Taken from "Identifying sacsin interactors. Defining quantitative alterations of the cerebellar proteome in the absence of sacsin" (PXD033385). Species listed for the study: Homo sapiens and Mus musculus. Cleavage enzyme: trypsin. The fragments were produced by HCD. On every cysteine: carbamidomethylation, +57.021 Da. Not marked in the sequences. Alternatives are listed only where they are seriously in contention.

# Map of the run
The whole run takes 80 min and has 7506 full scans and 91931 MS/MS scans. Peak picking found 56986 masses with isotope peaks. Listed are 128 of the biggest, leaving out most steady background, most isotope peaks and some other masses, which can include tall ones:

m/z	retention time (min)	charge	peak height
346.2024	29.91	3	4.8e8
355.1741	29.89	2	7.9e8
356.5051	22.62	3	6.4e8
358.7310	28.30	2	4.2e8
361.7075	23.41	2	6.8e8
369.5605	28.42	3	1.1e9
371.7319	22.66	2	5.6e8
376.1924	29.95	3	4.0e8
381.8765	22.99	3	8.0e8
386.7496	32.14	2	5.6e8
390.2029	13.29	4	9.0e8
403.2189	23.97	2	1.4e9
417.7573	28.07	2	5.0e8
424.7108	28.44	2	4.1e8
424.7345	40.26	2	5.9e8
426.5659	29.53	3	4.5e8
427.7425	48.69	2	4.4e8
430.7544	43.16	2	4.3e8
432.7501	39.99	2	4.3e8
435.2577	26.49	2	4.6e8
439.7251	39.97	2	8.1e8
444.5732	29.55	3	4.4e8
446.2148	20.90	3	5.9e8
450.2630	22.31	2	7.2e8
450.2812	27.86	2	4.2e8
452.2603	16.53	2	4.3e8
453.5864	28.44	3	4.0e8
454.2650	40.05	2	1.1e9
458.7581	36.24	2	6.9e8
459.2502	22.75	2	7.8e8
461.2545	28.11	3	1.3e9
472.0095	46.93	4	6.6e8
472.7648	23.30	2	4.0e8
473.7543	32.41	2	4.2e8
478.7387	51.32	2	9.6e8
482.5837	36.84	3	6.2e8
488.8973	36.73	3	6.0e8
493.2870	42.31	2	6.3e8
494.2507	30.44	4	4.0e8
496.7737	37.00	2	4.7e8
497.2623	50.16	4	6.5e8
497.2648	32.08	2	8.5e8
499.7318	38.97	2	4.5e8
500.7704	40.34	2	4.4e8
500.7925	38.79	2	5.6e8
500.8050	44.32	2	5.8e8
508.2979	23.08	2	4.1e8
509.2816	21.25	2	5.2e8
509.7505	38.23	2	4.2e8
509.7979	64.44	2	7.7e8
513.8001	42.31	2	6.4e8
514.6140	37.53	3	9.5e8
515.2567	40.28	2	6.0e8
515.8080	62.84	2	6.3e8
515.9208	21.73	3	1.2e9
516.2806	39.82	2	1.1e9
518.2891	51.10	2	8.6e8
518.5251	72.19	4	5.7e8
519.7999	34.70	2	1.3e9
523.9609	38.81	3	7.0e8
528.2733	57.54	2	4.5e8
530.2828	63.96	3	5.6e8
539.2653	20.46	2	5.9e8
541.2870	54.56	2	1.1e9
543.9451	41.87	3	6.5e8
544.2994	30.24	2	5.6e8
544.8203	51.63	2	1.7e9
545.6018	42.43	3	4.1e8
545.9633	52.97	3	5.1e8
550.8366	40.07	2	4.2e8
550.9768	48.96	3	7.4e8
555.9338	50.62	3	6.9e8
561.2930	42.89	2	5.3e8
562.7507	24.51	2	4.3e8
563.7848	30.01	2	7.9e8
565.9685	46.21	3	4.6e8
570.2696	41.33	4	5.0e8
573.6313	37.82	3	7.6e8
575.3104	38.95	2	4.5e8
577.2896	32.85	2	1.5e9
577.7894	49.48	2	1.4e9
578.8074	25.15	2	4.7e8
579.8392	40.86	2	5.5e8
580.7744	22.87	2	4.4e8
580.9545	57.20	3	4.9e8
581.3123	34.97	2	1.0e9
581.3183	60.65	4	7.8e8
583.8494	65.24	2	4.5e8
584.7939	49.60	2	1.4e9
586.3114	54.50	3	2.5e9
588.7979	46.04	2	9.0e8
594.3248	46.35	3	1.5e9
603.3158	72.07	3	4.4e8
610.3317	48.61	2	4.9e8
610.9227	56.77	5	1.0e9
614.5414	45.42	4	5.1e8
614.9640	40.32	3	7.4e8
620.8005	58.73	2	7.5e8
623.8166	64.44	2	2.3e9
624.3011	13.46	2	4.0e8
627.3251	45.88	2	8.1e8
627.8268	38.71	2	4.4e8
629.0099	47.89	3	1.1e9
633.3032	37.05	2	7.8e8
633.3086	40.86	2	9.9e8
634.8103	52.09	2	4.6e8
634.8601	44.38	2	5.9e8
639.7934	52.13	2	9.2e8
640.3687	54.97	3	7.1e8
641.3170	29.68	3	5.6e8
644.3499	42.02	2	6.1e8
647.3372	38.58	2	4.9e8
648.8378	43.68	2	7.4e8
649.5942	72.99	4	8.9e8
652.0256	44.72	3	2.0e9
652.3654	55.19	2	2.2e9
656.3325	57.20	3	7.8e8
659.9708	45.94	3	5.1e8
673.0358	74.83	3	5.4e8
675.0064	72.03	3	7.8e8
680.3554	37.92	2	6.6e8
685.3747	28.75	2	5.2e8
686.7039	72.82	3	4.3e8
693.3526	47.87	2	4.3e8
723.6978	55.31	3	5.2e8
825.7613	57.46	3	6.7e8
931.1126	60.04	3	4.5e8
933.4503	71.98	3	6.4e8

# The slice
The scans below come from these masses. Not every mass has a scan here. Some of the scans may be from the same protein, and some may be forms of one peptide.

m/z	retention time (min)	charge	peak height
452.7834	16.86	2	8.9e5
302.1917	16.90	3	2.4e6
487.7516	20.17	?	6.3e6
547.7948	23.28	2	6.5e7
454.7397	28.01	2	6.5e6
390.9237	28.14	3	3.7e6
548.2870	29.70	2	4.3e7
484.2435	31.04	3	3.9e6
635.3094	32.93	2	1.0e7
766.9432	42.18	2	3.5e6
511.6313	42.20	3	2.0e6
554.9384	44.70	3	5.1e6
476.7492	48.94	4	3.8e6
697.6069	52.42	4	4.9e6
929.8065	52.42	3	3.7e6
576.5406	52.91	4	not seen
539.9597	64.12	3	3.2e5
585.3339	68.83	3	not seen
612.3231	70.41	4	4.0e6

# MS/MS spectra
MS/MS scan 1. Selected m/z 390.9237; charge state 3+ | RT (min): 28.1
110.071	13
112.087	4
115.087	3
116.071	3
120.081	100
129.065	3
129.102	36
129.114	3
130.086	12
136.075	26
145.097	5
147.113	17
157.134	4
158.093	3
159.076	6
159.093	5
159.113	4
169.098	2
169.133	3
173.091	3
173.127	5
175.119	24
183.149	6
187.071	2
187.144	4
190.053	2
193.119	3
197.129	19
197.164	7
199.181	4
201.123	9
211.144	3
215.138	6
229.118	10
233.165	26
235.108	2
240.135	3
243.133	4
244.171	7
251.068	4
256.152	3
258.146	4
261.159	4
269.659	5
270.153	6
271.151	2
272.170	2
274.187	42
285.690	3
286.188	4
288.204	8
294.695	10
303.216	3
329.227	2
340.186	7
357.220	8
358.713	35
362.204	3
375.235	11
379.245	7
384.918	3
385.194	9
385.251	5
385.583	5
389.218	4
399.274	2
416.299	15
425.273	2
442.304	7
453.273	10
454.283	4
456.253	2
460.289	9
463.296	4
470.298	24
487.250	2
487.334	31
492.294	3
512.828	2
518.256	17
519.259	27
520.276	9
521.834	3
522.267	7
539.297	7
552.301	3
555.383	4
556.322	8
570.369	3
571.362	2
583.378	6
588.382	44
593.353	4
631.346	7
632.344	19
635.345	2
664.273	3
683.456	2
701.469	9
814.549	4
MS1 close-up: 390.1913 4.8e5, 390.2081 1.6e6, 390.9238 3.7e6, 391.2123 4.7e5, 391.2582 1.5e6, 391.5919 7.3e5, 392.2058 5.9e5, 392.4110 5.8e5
Peak assignments: y1 +K (147.113) | y2 +R (303.216) | y3 +L (416.299) | y4 +A (487.334) | y4^2 (244.171) | y5 +T (588.382) | y5^2 (294.695) | y6 +L (701.469) | y7 +I (814.549) | y9^2 +VE (521.834) | b4 (470.298) | b5 +L (583.378) | b9^2 (512.828) | y1-H2O (129.102) | y1-NH3 (130.086) | y2-NH3 (286.188) | y3-NH3 (399.274) | y5-H2O (570.369) | y5-NH3 (571.362) | y5-H2O^2 (285.690) | y6-H2O (683.456) | y8-H2O^2 (463.296) | b2-NH3 (211.144) | b3-NH3 (340.186) | b4-NH3 (453.273) | a4 (442.304) | a5 (555.383) | parent-H2O^3 (384.918) | parent-NH3^3 (385.251) | imm(R-NH3) (112.087) | imm(R) (129.114) | parent-NH3^3 isotope (385.583)
Candidate: KVEILTALRK
How sure: confident, 99%

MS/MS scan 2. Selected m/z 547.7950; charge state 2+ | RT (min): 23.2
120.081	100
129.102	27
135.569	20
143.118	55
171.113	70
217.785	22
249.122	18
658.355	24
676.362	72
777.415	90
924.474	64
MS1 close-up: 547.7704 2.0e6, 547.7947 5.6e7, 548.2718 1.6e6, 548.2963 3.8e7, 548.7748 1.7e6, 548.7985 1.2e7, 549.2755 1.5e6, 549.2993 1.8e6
Peak assignments: y7 (676.362) | y8 +T (777.415) | y9 +F (924.474) | b2 +VA (171.113) | y1-H2O (129.102) | y7-H2O (658.355) | a2 (143.118) | internal FT (249.122) | imm(F) (120.081)
Candidate: VAFTGSTQVGK
How sure: fairly confident, 90%

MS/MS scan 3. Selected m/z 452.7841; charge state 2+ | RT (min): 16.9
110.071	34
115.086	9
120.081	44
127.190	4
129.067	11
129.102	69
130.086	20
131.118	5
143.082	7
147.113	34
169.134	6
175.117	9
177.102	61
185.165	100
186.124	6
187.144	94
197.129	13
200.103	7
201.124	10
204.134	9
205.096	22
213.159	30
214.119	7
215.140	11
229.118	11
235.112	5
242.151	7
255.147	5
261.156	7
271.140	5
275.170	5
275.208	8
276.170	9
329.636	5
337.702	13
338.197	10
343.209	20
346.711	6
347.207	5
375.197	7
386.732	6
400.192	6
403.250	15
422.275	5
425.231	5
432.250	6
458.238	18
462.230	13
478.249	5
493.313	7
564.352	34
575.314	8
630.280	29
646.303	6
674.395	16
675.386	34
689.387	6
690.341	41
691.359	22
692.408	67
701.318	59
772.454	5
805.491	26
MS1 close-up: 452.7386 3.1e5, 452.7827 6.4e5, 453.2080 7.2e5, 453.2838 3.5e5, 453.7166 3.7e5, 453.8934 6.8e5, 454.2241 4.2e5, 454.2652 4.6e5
Peak assignments: y1 +K (147.113) | y2 +K (275.208) | y3 +F (422.275) | y4 +A (493.313) | y5 +A (564.352) | y6 +Q (692.408) | y6^2 (346.711) | y7 +L (805.491) | y7^2 (403.250) | b2 +VL (213.159) | y1-H2O (129.102) | y1-NH3 (130.086) | y6-NH3 (675.386) | y6-NH3^2 (338.197) | a2 (185.165) | internal QAA (271.140) | internal AFK (347.207) | imm(F) (120.081)
Candidate: VLQAAFKK
How sure: confident, 99%

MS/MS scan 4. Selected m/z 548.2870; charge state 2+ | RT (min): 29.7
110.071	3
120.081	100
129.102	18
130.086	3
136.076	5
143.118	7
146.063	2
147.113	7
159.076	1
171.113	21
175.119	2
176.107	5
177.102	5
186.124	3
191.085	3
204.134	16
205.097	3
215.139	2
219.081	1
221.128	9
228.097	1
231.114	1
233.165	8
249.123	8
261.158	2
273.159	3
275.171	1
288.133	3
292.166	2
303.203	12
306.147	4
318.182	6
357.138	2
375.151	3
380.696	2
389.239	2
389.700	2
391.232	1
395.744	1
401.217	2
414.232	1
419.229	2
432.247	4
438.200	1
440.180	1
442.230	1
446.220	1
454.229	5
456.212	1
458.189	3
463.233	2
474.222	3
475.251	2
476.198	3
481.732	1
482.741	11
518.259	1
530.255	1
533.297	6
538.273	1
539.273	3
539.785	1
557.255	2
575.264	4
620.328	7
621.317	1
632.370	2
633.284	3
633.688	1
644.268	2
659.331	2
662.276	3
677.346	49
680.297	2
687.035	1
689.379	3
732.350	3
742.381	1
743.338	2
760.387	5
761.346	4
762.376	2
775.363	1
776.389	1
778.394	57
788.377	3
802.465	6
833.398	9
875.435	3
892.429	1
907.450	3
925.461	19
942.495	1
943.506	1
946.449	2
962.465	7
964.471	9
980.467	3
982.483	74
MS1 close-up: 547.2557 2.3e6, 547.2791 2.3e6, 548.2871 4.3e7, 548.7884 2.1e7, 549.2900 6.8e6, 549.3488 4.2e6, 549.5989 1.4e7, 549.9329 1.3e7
Peak assignments: y1 +K (147.113) | y2 +G (204.134) | y3 +V (303.203) | y4 +E (432.247) | y5 +T (533.297) | y6 +S (620.328) | y7 +G (677.346) | y8 +T (778.394) | y8^2 (389.700) | y9 +F (925.461) | y9^2 (463.233) | y10 +G (982.483) | b2 +IG (171.113) | b3 +F (318.182) | b4 +T (419.229) | y1-H2O (129.102) | y1-NH3 (130.086) | y2-H2O (186.124) | y4-H2O (414.232) | y7-H2O (659.331) | y8-H2O (760.387) | y8-H2O^2 (380.696) | y9-H2O (907.450) | y9-H2O^2 (454.229) | y10-H2O (964.471) | y10-H2O^2 (482.741) | b4-H2O (401.217) | b8-H2O (775.363) | a2 (143.118) | a4 (391.232) | internal TG (159.076) | internal GF-CO (177.102) | internal GF (205.097) | internal FT-CO (221.128) | internal FT-H2O (231.114) | internal FT (249.123) | internal GSTE (375.151) | imm(F) (120.081)
Candidate: IGFTGSTEVGK
How sure: fairly confident, 90%

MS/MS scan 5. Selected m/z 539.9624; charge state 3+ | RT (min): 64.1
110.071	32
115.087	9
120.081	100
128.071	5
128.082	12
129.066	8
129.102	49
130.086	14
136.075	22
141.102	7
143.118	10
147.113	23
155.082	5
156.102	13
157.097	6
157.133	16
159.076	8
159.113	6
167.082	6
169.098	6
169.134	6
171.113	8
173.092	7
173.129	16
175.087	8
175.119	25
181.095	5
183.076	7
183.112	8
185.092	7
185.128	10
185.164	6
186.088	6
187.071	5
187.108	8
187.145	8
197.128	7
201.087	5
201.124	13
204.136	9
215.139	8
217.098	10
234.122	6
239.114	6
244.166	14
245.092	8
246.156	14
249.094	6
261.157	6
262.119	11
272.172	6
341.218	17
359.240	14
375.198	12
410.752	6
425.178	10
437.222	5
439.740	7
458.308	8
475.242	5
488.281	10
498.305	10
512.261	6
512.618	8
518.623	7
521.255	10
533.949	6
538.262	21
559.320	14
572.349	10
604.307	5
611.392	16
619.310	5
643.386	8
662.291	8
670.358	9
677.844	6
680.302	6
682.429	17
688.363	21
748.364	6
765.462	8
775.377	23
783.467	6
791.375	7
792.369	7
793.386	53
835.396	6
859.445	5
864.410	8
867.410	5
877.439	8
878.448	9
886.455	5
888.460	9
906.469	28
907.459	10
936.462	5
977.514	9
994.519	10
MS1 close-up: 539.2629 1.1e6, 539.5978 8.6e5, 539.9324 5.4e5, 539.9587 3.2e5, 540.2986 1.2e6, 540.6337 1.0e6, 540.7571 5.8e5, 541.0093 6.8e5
Peak assignments: y1 +K (147.113) | y2 +G (204.136) | y3 +G (261.157) | y4 +N (375.198) | y5 +L (488.281) | y6 +A (559.320) | y7 +E (688.363) | y8 +M[+15.9949] (835.396) | y9 +T (936.462) | b4 (498.305) | b5 +L (611.392) | b6 +A (682.429) | b7 +T (783.467) | y1-H2O (129.102) | y1-NH3 (130.086) | y2-NH3 (187.108) | y7-H2O (670.358) | b7-H2O (765.462) | parent-CH4SO^3 (518.623) | parent-H2O^3 (533.949)
Candidate: DRLLLATM[+15.9949]EALNGGK
How sure: fairly confident, 90%

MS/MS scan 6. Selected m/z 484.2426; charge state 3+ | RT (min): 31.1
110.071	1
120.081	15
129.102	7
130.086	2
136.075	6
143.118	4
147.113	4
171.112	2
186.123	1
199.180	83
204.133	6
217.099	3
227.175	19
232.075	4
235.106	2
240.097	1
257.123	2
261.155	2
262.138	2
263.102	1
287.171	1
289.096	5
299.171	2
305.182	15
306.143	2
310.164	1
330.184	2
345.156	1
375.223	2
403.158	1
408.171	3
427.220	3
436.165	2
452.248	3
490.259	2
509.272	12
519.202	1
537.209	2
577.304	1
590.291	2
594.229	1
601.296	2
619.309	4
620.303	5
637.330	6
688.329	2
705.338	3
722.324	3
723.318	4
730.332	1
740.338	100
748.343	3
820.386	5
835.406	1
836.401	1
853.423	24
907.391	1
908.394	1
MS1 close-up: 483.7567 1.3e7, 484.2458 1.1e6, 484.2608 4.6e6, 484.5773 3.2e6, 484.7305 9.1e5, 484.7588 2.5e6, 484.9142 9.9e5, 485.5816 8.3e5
Peak assignments: y1 +K (147.113) | y2 +N (261.155) | y4 +TQ (490.259) | y5 +E (619.309) | y6 +E (748.343) | b2 +AV (171.112) | b3 +Q (299.171) | b5 +QY (590.291) | y1-H2O (129.102) | y1-NH3 (130.086) | y5-H2O (601.296) | y6-H2O (730.332) | a2 (143.118) | imm(Y) (136.075)
Candidate: AVQQYLEETQNK
How sure: fairly confident, 90%

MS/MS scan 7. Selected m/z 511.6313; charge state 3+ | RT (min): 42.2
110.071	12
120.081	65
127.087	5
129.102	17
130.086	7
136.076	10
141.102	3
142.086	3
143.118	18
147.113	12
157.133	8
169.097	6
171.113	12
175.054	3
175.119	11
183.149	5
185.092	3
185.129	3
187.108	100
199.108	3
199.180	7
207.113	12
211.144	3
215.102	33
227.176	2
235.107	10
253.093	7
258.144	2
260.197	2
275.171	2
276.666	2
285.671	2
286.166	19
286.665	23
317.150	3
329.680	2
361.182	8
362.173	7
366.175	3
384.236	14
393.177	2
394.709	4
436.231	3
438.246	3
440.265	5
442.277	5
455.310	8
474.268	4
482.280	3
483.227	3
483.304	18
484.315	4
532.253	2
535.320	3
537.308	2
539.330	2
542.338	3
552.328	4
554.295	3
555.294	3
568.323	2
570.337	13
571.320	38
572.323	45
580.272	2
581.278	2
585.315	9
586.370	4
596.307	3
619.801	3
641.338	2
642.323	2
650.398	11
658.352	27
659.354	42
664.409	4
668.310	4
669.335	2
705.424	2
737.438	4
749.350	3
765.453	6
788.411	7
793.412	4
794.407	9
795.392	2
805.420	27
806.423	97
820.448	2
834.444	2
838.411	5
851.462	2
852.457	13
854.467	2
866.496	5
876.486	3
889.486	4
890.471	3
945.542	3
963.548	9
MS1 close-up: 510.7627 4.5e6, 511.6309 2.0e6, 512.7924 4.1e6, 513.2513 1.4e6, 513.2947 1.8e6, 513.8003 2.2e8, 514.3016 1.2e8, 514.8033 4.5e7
Peak assignments: y1 +K (147.113) | y2 +L (260.197) | y5 +YQL (664.409) | y6 +T (765.453) | y7 +T (866.496) | y8 +P (963.548) | y8^2 (482.280) | b3 +RIN (384.236) | b4 +V (483.304) | b5 +S (570.337) | b5^2 (285.671) | y1-H2O (129.102) | y1-NH3 (130.086) | y4-NH3 (484.315) | y8-H2O (945.542) | b2-NH3^2 (127.087) | b5-H2O (552.328) | b5-H2O^2 (276.666) | b8-H2O (851.462) | b8-NH3 (852.457) | a4 (455.310) | a5 (542.338) | imm(Y) (136.076)
Candidate: RINVSPTTYQLLK
How sure: fairly confident, 90%

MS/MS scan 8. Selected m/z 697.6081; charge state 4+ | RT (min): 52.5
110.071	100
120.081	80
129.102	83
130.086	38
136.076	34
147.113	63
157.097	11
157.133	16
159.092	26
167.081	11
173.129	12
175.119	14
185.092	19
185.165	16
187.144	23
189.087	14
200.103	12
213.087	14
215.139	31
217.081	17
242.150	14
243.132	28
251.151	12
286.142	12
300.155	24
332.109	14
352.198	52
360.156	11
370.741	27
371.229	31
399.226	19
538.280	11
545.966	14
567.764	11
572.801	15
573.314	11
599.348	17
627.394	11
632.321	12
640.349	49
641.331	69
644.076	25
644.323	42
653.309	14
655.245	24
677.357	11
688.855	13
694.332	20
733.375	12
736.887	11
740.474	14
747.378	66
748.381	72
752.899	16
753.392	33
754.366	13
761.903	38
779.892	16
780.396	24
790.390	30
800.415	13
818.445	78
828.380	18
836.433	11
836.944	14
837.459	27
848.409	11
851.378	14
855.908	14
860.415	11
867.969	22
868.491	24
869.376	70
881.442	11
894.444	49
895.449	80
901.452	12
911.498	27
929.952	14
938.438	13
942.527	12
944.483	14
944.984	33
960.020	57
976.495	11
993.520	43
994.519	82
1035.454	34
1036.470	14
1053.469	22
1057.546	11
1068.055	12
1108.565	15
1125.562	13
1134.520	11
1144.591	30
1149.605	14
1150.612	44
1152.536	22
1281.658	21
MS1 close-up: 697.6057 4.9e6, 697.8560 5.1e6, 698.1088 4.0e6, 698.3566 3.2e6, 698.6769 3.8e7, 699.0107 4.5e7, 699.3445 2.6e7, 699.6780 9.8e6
Peak assignments: y1 +K (147.113) | y6 (627.394) | y7 +L (740.474) | y7^2 (370.741) | y9 +SD (942.527) | y10 +D (1057.546) | y11 +S (1144.591) | y11^2 (572.801) | y12 +H (1281.658) | y12^2 (641.331) | y14^2 +QL (761.903) | y15^2 +L (818.445) | y15^3 (545.966) | y16^2 +V (867.969) | y17^2 +S (911.498) | y18^2 +P (960.020) | y18^3 (640.349) | y20^2 +TD (1068.055) | y21^2 +D (1125.562) | y23^4 +HW (644.076) | b2 +TL (215.139) | b3 +H (352.198) | b4 +W (538.280) | b5 +D (653.309) | b6 +T (754.366) | b7 +D (869.376) | b9 +PS (1053.469) | b10 +V (1152.536) | y1-H2O (129.102) | y1-NH3 (130.086) | y12-H2O^2 (632.321) | y13-H2O^2 (688.855) | y14-H2O^2 (752.899) | y14-NH3^2 (753.392) | b7-H2O (851.378) | b9-H2O (1035.454) | b10-H2O (1134.520) | b10-H2O^2 (567.764) | a2 (187.144) | internal PS-CO (157.097) | internal PS-H2O (167.081) | internal PS (185.092) | internal DT-CO (189.087) | internal DP (213.087) | internal DT (217.081) | internal LQ (242.150) | internal LH (251.151) | internal DLG (286.142) | internal DTD (332.109) | imm(H) (110.071) | imm(W) (159.092) | y23^4 isotope (644.323)
Candidate: TLHWDTDPSVLQLHSDSDLGRGPIK
How sure: confident, 99%

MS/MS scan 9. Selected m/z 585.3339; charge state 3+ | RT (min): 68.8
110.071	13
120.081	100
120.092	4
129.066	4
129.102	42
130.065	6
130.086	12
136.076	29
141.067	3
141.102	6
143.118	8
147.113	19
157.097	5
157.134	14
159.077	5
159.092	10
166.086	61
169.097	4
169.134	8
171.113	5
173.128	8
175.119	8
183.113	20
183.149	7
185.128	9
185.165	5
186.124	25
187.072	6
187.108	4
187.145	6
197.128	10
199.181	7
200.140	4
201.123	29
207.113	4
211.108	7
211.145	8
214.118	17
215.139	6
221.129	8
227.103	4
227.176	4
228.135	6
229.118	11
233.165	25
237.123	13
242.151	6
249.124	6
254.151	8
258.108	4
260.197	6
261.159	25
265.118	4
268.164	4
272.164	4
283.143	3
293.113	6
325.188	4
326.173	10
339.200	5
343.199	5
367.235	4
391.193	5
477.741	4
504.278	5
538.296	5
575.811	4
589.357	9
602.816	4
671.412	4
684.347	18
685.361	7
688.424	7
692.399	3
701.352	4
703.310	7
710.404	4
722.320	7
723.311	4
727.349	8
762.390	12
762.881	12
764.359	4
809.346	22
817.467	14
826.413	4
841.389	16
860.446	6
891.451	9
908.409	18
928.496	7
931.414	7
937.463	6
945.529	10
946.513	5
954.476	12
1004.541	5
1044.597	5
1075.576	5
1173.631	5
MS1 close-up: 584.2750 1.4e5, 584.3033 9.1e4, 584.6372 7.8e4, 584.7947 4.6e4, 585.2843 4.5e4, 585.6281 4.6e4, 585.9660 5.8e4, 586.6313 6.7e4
Peak assignments: y1 +K (147.113) | y5 (589.357) | y6 +V (688.424) | y7 +E (817.467) | y8 +Q (945.529) | y9 +V (1044.597) | y10 +E (1173.631) | b2 +IA (185.128) | b3 +S (272.164) | b7 (710.404) | y1-H2O (129.102) | y1-NH3 (130.086) | y8-NH3 (928.496) | b3-H2O (254.151) | b4-H2O (367.235) | b7-H2O (692.399) | a2 (157.134)
Candidate: IASLPVEVQEVSLLEK
How sure: fairly confident, 90%

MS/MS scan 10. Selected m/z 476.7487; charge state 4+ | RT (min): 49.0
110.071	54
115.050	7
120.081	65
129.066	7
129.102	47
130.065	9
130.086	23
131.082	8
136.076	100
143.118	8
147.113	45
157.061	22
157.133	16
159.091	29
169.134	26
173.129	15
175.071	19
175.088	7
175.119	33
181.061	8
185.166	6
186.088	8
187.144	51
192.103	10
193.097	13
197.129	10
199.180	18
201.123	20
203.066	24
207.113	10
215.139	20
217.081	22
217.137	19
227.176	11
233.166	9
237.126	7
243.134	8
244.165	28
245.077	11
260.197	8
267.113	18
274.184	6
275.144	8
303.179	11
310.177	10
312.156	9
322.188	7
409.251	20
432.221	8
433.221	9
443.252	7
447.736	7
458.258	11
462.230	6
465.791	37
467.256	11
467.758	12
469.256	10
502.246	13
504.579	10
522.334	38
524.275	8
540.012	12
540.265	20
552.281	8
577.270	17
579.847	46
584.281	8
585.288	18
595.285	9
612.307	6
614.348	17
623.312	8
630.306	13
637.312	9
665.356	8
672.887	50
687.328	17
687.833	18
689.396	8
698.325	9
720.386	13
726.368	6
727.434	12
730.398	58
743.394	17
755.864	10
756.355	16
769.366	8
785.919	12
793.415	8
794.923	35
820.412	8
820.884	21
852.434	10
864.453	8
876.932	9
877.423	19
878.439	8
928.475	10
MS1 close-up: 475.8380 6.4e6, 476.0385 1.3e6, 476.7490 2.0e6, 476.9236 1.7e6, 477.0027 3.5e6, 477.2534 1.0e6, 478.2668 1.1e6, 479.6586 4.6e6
Peak assignments: y1 +R (175.119) | y6^2 (409.251) | y7^2 +I (465.791) | y8^2 +I (522.334) | y9^2 +D (579.847) | y10^2 +W (672.887) | y11^2 +D (730.398) | y12^2 +E (794.923) | y13^2 +D (852.434) | b2 +IS (201.123) | y12-H2O^2 (785.919) | a2 (173.129) | imm(H) (110.071) | imm(W) (159.091)
Candidate: ISDEDWDIIHRVHLR
How sure: confident, 99%

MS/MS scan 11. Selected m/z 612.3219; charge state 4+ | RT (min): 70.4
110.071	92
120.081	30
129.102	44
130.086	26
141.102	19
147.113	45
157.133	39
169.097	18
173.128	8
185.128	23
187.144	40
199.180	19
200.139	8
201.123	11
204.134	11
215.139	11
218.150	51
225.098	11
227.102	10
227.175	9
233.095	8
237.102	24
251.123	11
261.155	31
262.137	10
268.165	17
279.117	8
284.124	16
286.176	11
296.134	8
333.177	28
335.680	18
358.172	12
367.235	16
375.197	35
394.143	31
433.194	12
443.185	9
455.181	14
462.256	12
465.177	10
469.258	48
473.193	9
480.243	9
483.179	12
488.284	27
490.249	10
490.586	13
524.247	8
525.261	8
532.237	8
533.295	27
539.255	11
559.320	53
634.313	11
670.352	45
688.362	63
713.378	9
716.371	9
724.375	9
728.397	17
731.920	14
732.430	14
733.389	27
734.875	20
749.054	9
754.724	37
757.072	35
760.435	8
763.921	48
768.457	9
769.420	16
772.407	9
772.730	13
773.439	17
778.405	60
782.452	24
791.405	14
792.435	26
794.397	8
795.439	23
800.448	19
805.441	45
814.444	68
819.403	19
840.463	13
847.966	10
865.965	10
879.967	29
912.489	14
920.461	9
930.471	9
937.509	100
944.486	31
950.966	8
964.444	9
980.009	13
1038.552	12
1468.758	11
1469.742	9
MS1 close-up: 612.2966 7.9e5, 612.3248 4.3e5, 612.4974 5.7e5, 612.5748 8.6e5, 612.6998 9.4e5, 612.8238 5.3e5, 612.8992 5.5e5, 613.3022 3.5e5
Compared with scan 5, this peptide measures about 828.39 Da heavier. The peaks in common include that scan's y1, y2, y3, y4, y5, y6 and y7.
Peak assignments: y1 +K (147.113) | y2 +G (204.134) | y3 +G (261.155) | y4 +N (375.197) | y5 +L (488.284) | y6 +A (559.320) | y7 +E (688.362) | y8 +M (819.403) | y20^3 (754.724) | y21^3 +A (778.405) | b2 +LA (185.128) | b12^2 (728.397) | b13^2 +A (763.921) | b14^2 +T (814.444) | b15^2 +M (879.967) | b16^2 +E (944.486) | b17^2 +A (980.009) | y1-H2O (129.102) | y1-NH3 (130.086) | y4-NH3 (358.172) | y7-H2O (670.352) | y7-H2O^2 (335.680) | y15-H2O^2 (792.435) | b14-H2O^2 (805.441) | a2 (157.133) | internal LAT-H2O (268.165) | internal LAT (286.176)
Candidate: LADLM[+15.9949]ERDRLLLATMEALNGGK
How sure: confident, 99%

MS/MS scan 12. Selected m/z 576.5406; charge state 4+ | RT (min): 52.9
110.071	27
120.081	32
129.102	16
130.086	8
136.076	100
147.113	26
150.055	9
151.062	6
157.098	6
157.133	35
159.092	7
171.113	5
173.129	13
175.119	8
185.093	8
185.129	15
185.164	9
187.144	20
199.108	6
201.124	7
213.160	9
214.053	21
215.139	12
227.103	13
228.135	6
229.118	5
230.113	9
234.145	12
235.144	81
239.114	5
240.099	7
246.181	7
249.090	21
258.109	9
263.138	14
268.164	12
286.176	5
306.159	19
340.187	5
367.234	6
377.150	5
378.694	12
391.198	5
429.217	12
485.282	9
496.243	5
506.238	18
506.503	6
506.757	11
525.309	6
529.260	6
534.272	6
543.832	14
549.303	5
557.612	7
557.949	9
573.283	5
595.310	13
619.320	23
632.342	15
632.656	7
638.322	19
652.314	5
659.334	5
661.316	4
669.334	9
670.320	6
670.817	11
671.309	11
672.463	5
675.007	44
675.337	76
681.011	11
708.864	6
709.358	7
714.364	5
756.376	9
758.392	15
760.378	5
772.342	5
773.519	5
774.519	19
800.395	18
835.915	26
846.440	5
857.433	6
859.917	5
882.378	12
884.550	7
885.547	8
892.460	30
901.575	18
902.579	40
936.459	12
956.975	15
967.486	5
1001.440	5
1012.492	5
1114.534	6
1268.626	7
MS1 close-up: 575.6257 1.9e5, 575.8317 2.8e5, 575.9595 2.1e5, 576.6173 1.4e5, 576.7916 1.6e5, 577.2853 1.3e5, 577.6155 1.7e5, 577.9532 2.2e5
Peak assignments: y1 +R (175.119) | y2 +M (306.159) | y4 +AE (506.238) | y5 +L (619.320) | y6 +H (756.376) | y6^2 (378.694) | y7 +T (857.433) | y7^2 (429.217) | y9^2 +AE (529.260) | y14^2 (800.395) | y15^2 +A (835.915) | y15^3 (557.612) | y16^2 +L (892.460) | y16^3 (595.310) | y17^2 +E (956.975) | y17^3 (638.322) | y18^3 +Q (681.011) | b2 +YV (263.138) | b3 +Q (391.198) | b12^2 (659.334) | y18-NH3^2 (1012.492) | a2 (235.144) | imm(H) (110.071) | imm(Y) (136.076) | y15^3 isotope (557.949)
Candidate: YVQELAAVRTDAETHLAEMR
How sure: confident, 99%

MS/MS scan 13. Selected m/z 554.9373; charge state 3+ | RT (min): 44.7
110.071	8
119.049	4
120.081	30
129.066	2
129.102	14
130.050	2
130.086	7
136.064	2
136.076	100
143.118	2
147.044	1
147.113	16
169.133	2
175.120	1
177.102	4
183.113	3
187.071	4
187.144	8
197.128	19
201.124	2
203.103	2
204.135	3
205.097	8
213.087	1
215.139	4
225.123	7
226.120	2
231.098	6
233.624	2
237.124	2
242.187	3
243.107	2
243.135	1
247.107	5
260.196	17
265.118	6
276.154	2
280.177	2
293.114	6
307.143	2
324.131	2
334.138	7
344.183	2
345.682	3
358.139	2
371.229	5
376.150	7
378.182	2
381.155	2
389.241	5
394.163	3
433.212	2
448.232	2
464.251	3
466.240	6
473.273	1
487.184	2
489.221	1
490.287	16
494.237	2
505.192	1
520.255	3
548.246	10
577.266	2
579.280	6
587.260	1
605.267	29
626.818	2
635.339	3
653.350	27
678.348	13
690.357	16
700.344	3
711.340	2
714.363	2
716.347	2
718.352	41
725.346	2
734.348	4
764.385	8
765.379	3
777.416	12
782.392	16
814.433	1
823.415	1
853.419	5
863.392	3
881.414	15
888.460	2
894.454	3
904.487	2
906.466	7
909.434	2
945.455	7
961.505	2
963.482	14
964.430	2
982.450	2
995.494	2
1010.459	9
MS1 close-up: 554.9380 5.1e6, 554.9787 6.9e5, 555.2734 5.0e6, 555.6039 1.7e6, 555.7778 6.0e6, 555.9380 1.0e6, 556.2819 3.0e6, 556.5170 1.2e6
Peak assignments: y1 +K (147.113) | y2 +L (260.196) | y3 +E (389.241) | y4 +T (490.287) | y5 +Y (653.350) | y6 +E (782.392) | y7 +Y (945.455) | y10^2 +HGL (626.818) | b2 +EL (243.135) | b5 +GE[-18.0106]H (548.246) | b6 +G (605.267) | b7 +L (718.352) | b8 +Y (881.414) | b9 +E (1010.459) | b10^2 +Y (587.260) | y1-H2O (129.102) | y1-NH3 (130.086) | y2-H2O (242.187) | y3-H2O (371.229) | y5-H2O (635.339) | y6-H2O (764.385) | b2-H2O (225.123) | b7-H2O (700.344) | a2 (215.139) | a5 (520.255) | a7 (690.357) | a8 (853.419) | internal TE-CO (203.103) | internal TE-H2O (213.087) | internal TE (231.098) | internal YT-CO (237.124) | internal YT-H2O (247.107) | internal YT (265.118) | internal YE (293.114) | internal TEL (344.183) | internal EYT-H2O (376.150) | internal EYT (394.163) | imm(H) (110.071) | imm(Y) (136.076)
Candidate: ELGE[-18.0106]HGLYEYTELK
How sure: leaning, 75%
Also possible: E[-18.0106]LGEHGLYEYTELK (doubtful, 10%)
The peaks do not settle the modification site.

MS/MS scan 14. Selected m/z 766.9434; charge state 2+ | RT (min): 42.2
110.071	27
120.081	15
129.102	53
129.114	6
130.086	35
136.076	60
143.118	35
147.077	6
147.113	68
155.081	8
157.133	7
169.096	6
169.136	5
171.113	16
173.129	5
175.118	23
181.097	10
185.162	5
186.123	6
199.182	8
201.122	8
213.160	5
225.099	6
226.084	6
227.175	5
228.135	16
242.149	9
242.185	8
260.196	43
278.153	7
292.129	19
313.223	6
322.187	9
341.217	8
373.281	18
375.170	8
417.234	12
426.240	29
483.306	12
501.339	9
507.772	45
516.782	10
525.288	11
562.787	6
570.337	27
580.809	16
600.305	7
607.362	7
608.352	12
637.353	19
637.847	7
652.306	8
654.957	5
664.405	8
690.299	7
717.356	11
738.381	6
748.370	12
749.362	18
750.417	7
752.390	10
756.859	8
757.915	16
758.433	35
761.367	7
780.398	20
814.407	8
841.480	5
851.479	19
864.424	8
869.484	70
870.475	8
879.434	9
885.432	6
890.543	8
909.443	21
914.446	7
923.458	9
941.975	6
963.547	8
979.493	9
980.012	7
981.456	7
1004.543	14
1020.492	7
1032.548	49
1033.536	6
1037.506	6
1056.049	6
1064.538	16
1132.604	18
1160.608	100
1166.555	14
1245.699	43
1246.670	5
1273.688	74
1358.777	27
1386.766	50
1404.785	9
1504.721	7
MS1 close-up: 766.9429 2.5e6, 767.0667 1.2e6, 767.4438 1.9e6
The same neutral mass as scan 7, at another charge and at about the same time. Shared peaks include that scan's b4, b5, y1, y2, y5 and y8.
Peak assignments: y1 +K (147.113) | y2 +L (260.196) | y3 +L (373.281) | y4 +Q (501.339) | y5 +Y (664.405) | y8 +PTT (963.547) | b4 (483.306) | b5 +S (570.337) | b8 +PTT (869.484) | b9 +Y (1032.548) | b9^2 (516.782) | b10 +Q (1160.608) | b10^2 (580.809) | b11 +L (1273.688) | b11^2 (637.353) | b12 +L (1386.766) | y1-H2O (129.102) | y1-NH3 (130.086) | y2-H2O (242.185) | y11-H2O (1245.699) | y11-NH3 (1246.670) | y12-H2O (1358.777) | b7-H2O (750.417) | b8-H2O (851.479) | b8-H2O^2 (426.240) | b9-H2O^2 (507.772) | a1 (129.114) | parent-NH3^2 (758.433) | internal LL-CO (199.182) | internal LL (227.175) | internal QL (242.149) | internal YQ (292.129) | imm(Y) (136.076)
Candidate: RINVSPTTYQLLK
How sure: confident, 99%
Likely interfering peptide: AVGLISHVLEQNQEGDAAYRK, charge 3, m/z 766.73; its peaks: b2 (171.113) | b3 (228.135) | b4 (341.217) | y5 (608.352) | y7 (780.398) | b9 (890.543) | y8 (909.443) | y9 (1037.506)

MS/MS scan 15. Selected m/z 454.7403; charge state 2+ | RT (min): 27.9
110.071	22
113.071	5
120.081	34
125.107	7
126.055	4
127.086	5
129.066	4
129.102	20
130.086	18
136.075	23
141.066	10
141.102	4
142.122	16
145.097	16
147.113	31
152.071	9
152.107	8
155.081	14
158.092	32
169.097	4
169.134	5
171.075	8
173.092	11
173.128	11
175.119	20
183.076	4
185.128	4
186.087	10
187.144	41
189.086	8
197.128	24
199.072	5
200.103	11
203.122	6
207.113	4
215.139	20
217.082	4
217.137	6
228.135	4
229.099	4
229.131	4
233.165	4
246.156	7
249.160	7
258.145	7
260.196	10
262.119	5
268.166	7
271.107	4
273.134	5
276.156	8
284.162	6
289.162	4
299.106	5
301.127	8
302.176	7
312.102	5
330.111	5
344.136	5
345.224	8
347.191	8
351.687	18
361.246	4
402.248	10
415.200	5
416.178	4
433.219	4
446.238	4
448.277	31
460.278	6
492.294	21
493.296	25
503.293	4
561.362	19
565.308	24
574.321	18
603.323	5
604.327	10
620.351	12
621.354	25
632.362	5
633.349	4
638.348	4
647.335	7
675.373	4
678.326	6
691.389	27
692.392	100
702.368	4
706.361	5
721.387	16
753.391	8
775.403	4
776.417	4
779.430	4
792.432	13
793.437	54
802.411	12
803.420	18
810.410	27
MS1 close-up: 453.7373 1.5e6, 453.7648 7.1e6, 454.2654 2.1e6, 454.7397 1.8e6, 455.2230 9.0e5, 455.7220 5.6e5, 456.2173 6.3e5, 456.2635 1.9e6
Peak assignments: y1 +K (147.113) | y2 +I (260.196) | y3 +T (361.246) | y4 +S (448.277) | y5 +I (561.362) | y7 +SM (779.430) | b2 +ES (217.082) | y1-H2O (129.102) | y1-NH3 (130.086) | y6-NH3 (675.373) | b2-H2O (199.072) | b3-H2O (330.111) | a2 (189.086)
Candidate: ESMISTIK
How sure: confident, 99%
Likely interfering peptide: LTAQFVAR, charge 2, m/z 453.26; its peaks: y1 (175.119) | b2 (215.139) | y2 (246.156) | y3 (345.224) | y4 (492.294) | y5 (620.351) | y6 (691.389) | y7 (792.432)

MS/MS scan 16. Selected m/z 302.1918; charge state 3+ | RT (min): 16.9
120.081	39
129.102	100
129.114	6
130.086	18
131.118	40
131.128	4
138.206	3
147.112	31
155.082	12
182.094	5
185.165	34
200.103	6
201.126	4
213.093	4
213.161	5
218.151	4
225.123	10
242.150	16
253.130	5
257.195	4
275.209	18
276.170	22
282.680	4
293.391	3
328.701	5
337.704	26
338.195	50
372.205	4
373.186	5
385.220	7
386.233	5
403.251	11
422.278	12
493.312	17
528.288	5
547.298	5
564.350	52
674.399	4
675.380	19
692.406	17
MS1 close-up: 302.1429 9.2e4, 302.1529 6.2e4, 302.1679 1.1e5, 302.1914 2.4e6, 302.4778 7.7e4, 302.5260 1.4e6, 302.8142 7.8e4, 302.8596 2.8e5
The same neutral mass as scan 3, at another charge and at about the same time. Recurring here: scan 3's b2, y1, y2, y3, y4, y5, y6 and y7^2.
Peak assignments: y1 +K (147.112) | y2 +K (275.209) | y3 +F (422.278) | y4 +A (493.312) | y5 +A (564.350) | y5^2 (282.680) | y6 +Q (692.406) | y7^2 +L (403.251) | b2 +VL (213.161) | y1-H2O (129.102) | y1-NH3 (130.086) | y2-H2O (257.195) | y6-NH3 (675.380) | y6-NH3^2 (338.195) | a2 (185.165) | internal QA (200.103) | internal LQ (242.150) | internal FK (276.170) | imm(F) (120.081)
Candidate: VLQAAFKK
How sure: confident, 99%

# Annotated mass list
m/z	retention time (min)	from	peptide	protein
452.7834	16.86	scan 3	VLQAAFKK	Mapre3
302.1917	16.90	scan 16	VLQAAFKK	Mapre3
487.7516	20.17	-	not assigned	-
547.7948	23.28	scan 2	VAFTGSTQVGK	Aldh1a1
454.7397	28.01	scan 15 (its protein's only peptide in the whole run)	ESMISTIK	Fsd1l (rests on one peptide)
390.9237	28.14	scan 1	KVEILTALRK	Lzic
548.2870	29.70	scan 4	IGFTGSTEVGK	-
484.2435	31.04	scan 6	AVQQYLEETQNK	Akap7
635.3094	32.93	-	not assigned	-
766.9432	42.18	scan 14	RINVSPTTYQLLK	Gucy1a2
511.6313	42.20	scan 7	RINVSPTTYQLLK	Gucy1a2
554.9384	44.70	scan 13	ELGE[-18.0106]HGLYEYTELK (site uncertain)	Aldh1a1 (or a close relative)
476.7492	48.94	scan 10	ISDEDWDIIHRVHLR	Hsd17b4
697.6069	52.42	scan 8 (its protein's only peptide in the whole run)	TLHWDTDPSVLQLHSDSDLGRGPIK	Dync1i2 (rests on one peptide)
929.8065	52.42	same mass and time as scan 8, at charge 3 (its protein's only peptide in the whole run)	TLHWDTDPSVLQLHSDSDLGRGPIK	Dync1i2 (rests on one peptide)
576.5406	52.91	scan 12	YVQELAAVRTDAETHLAEMR	Numa1
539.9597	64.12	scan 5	DRLLLATM[+15.9949]EALNGGK	Aldh1a1
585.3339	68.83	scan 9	IASLPVEVQEVSLLEK	Rprd1a
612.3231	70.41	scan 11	LADLM[+15.9949]ERDRLLLATMEALNGGK	Aldh1a1

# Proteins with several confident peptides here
- Scans 2, 5, 11 and 13: 4 peptides of Aldehyde dehydrogenase 1A1 (Aldh1a1, P24549). These scans cover residues 92-113, 242-252 and 477-490 of its 501 residues. 1 of the peptides could also come from a close relative.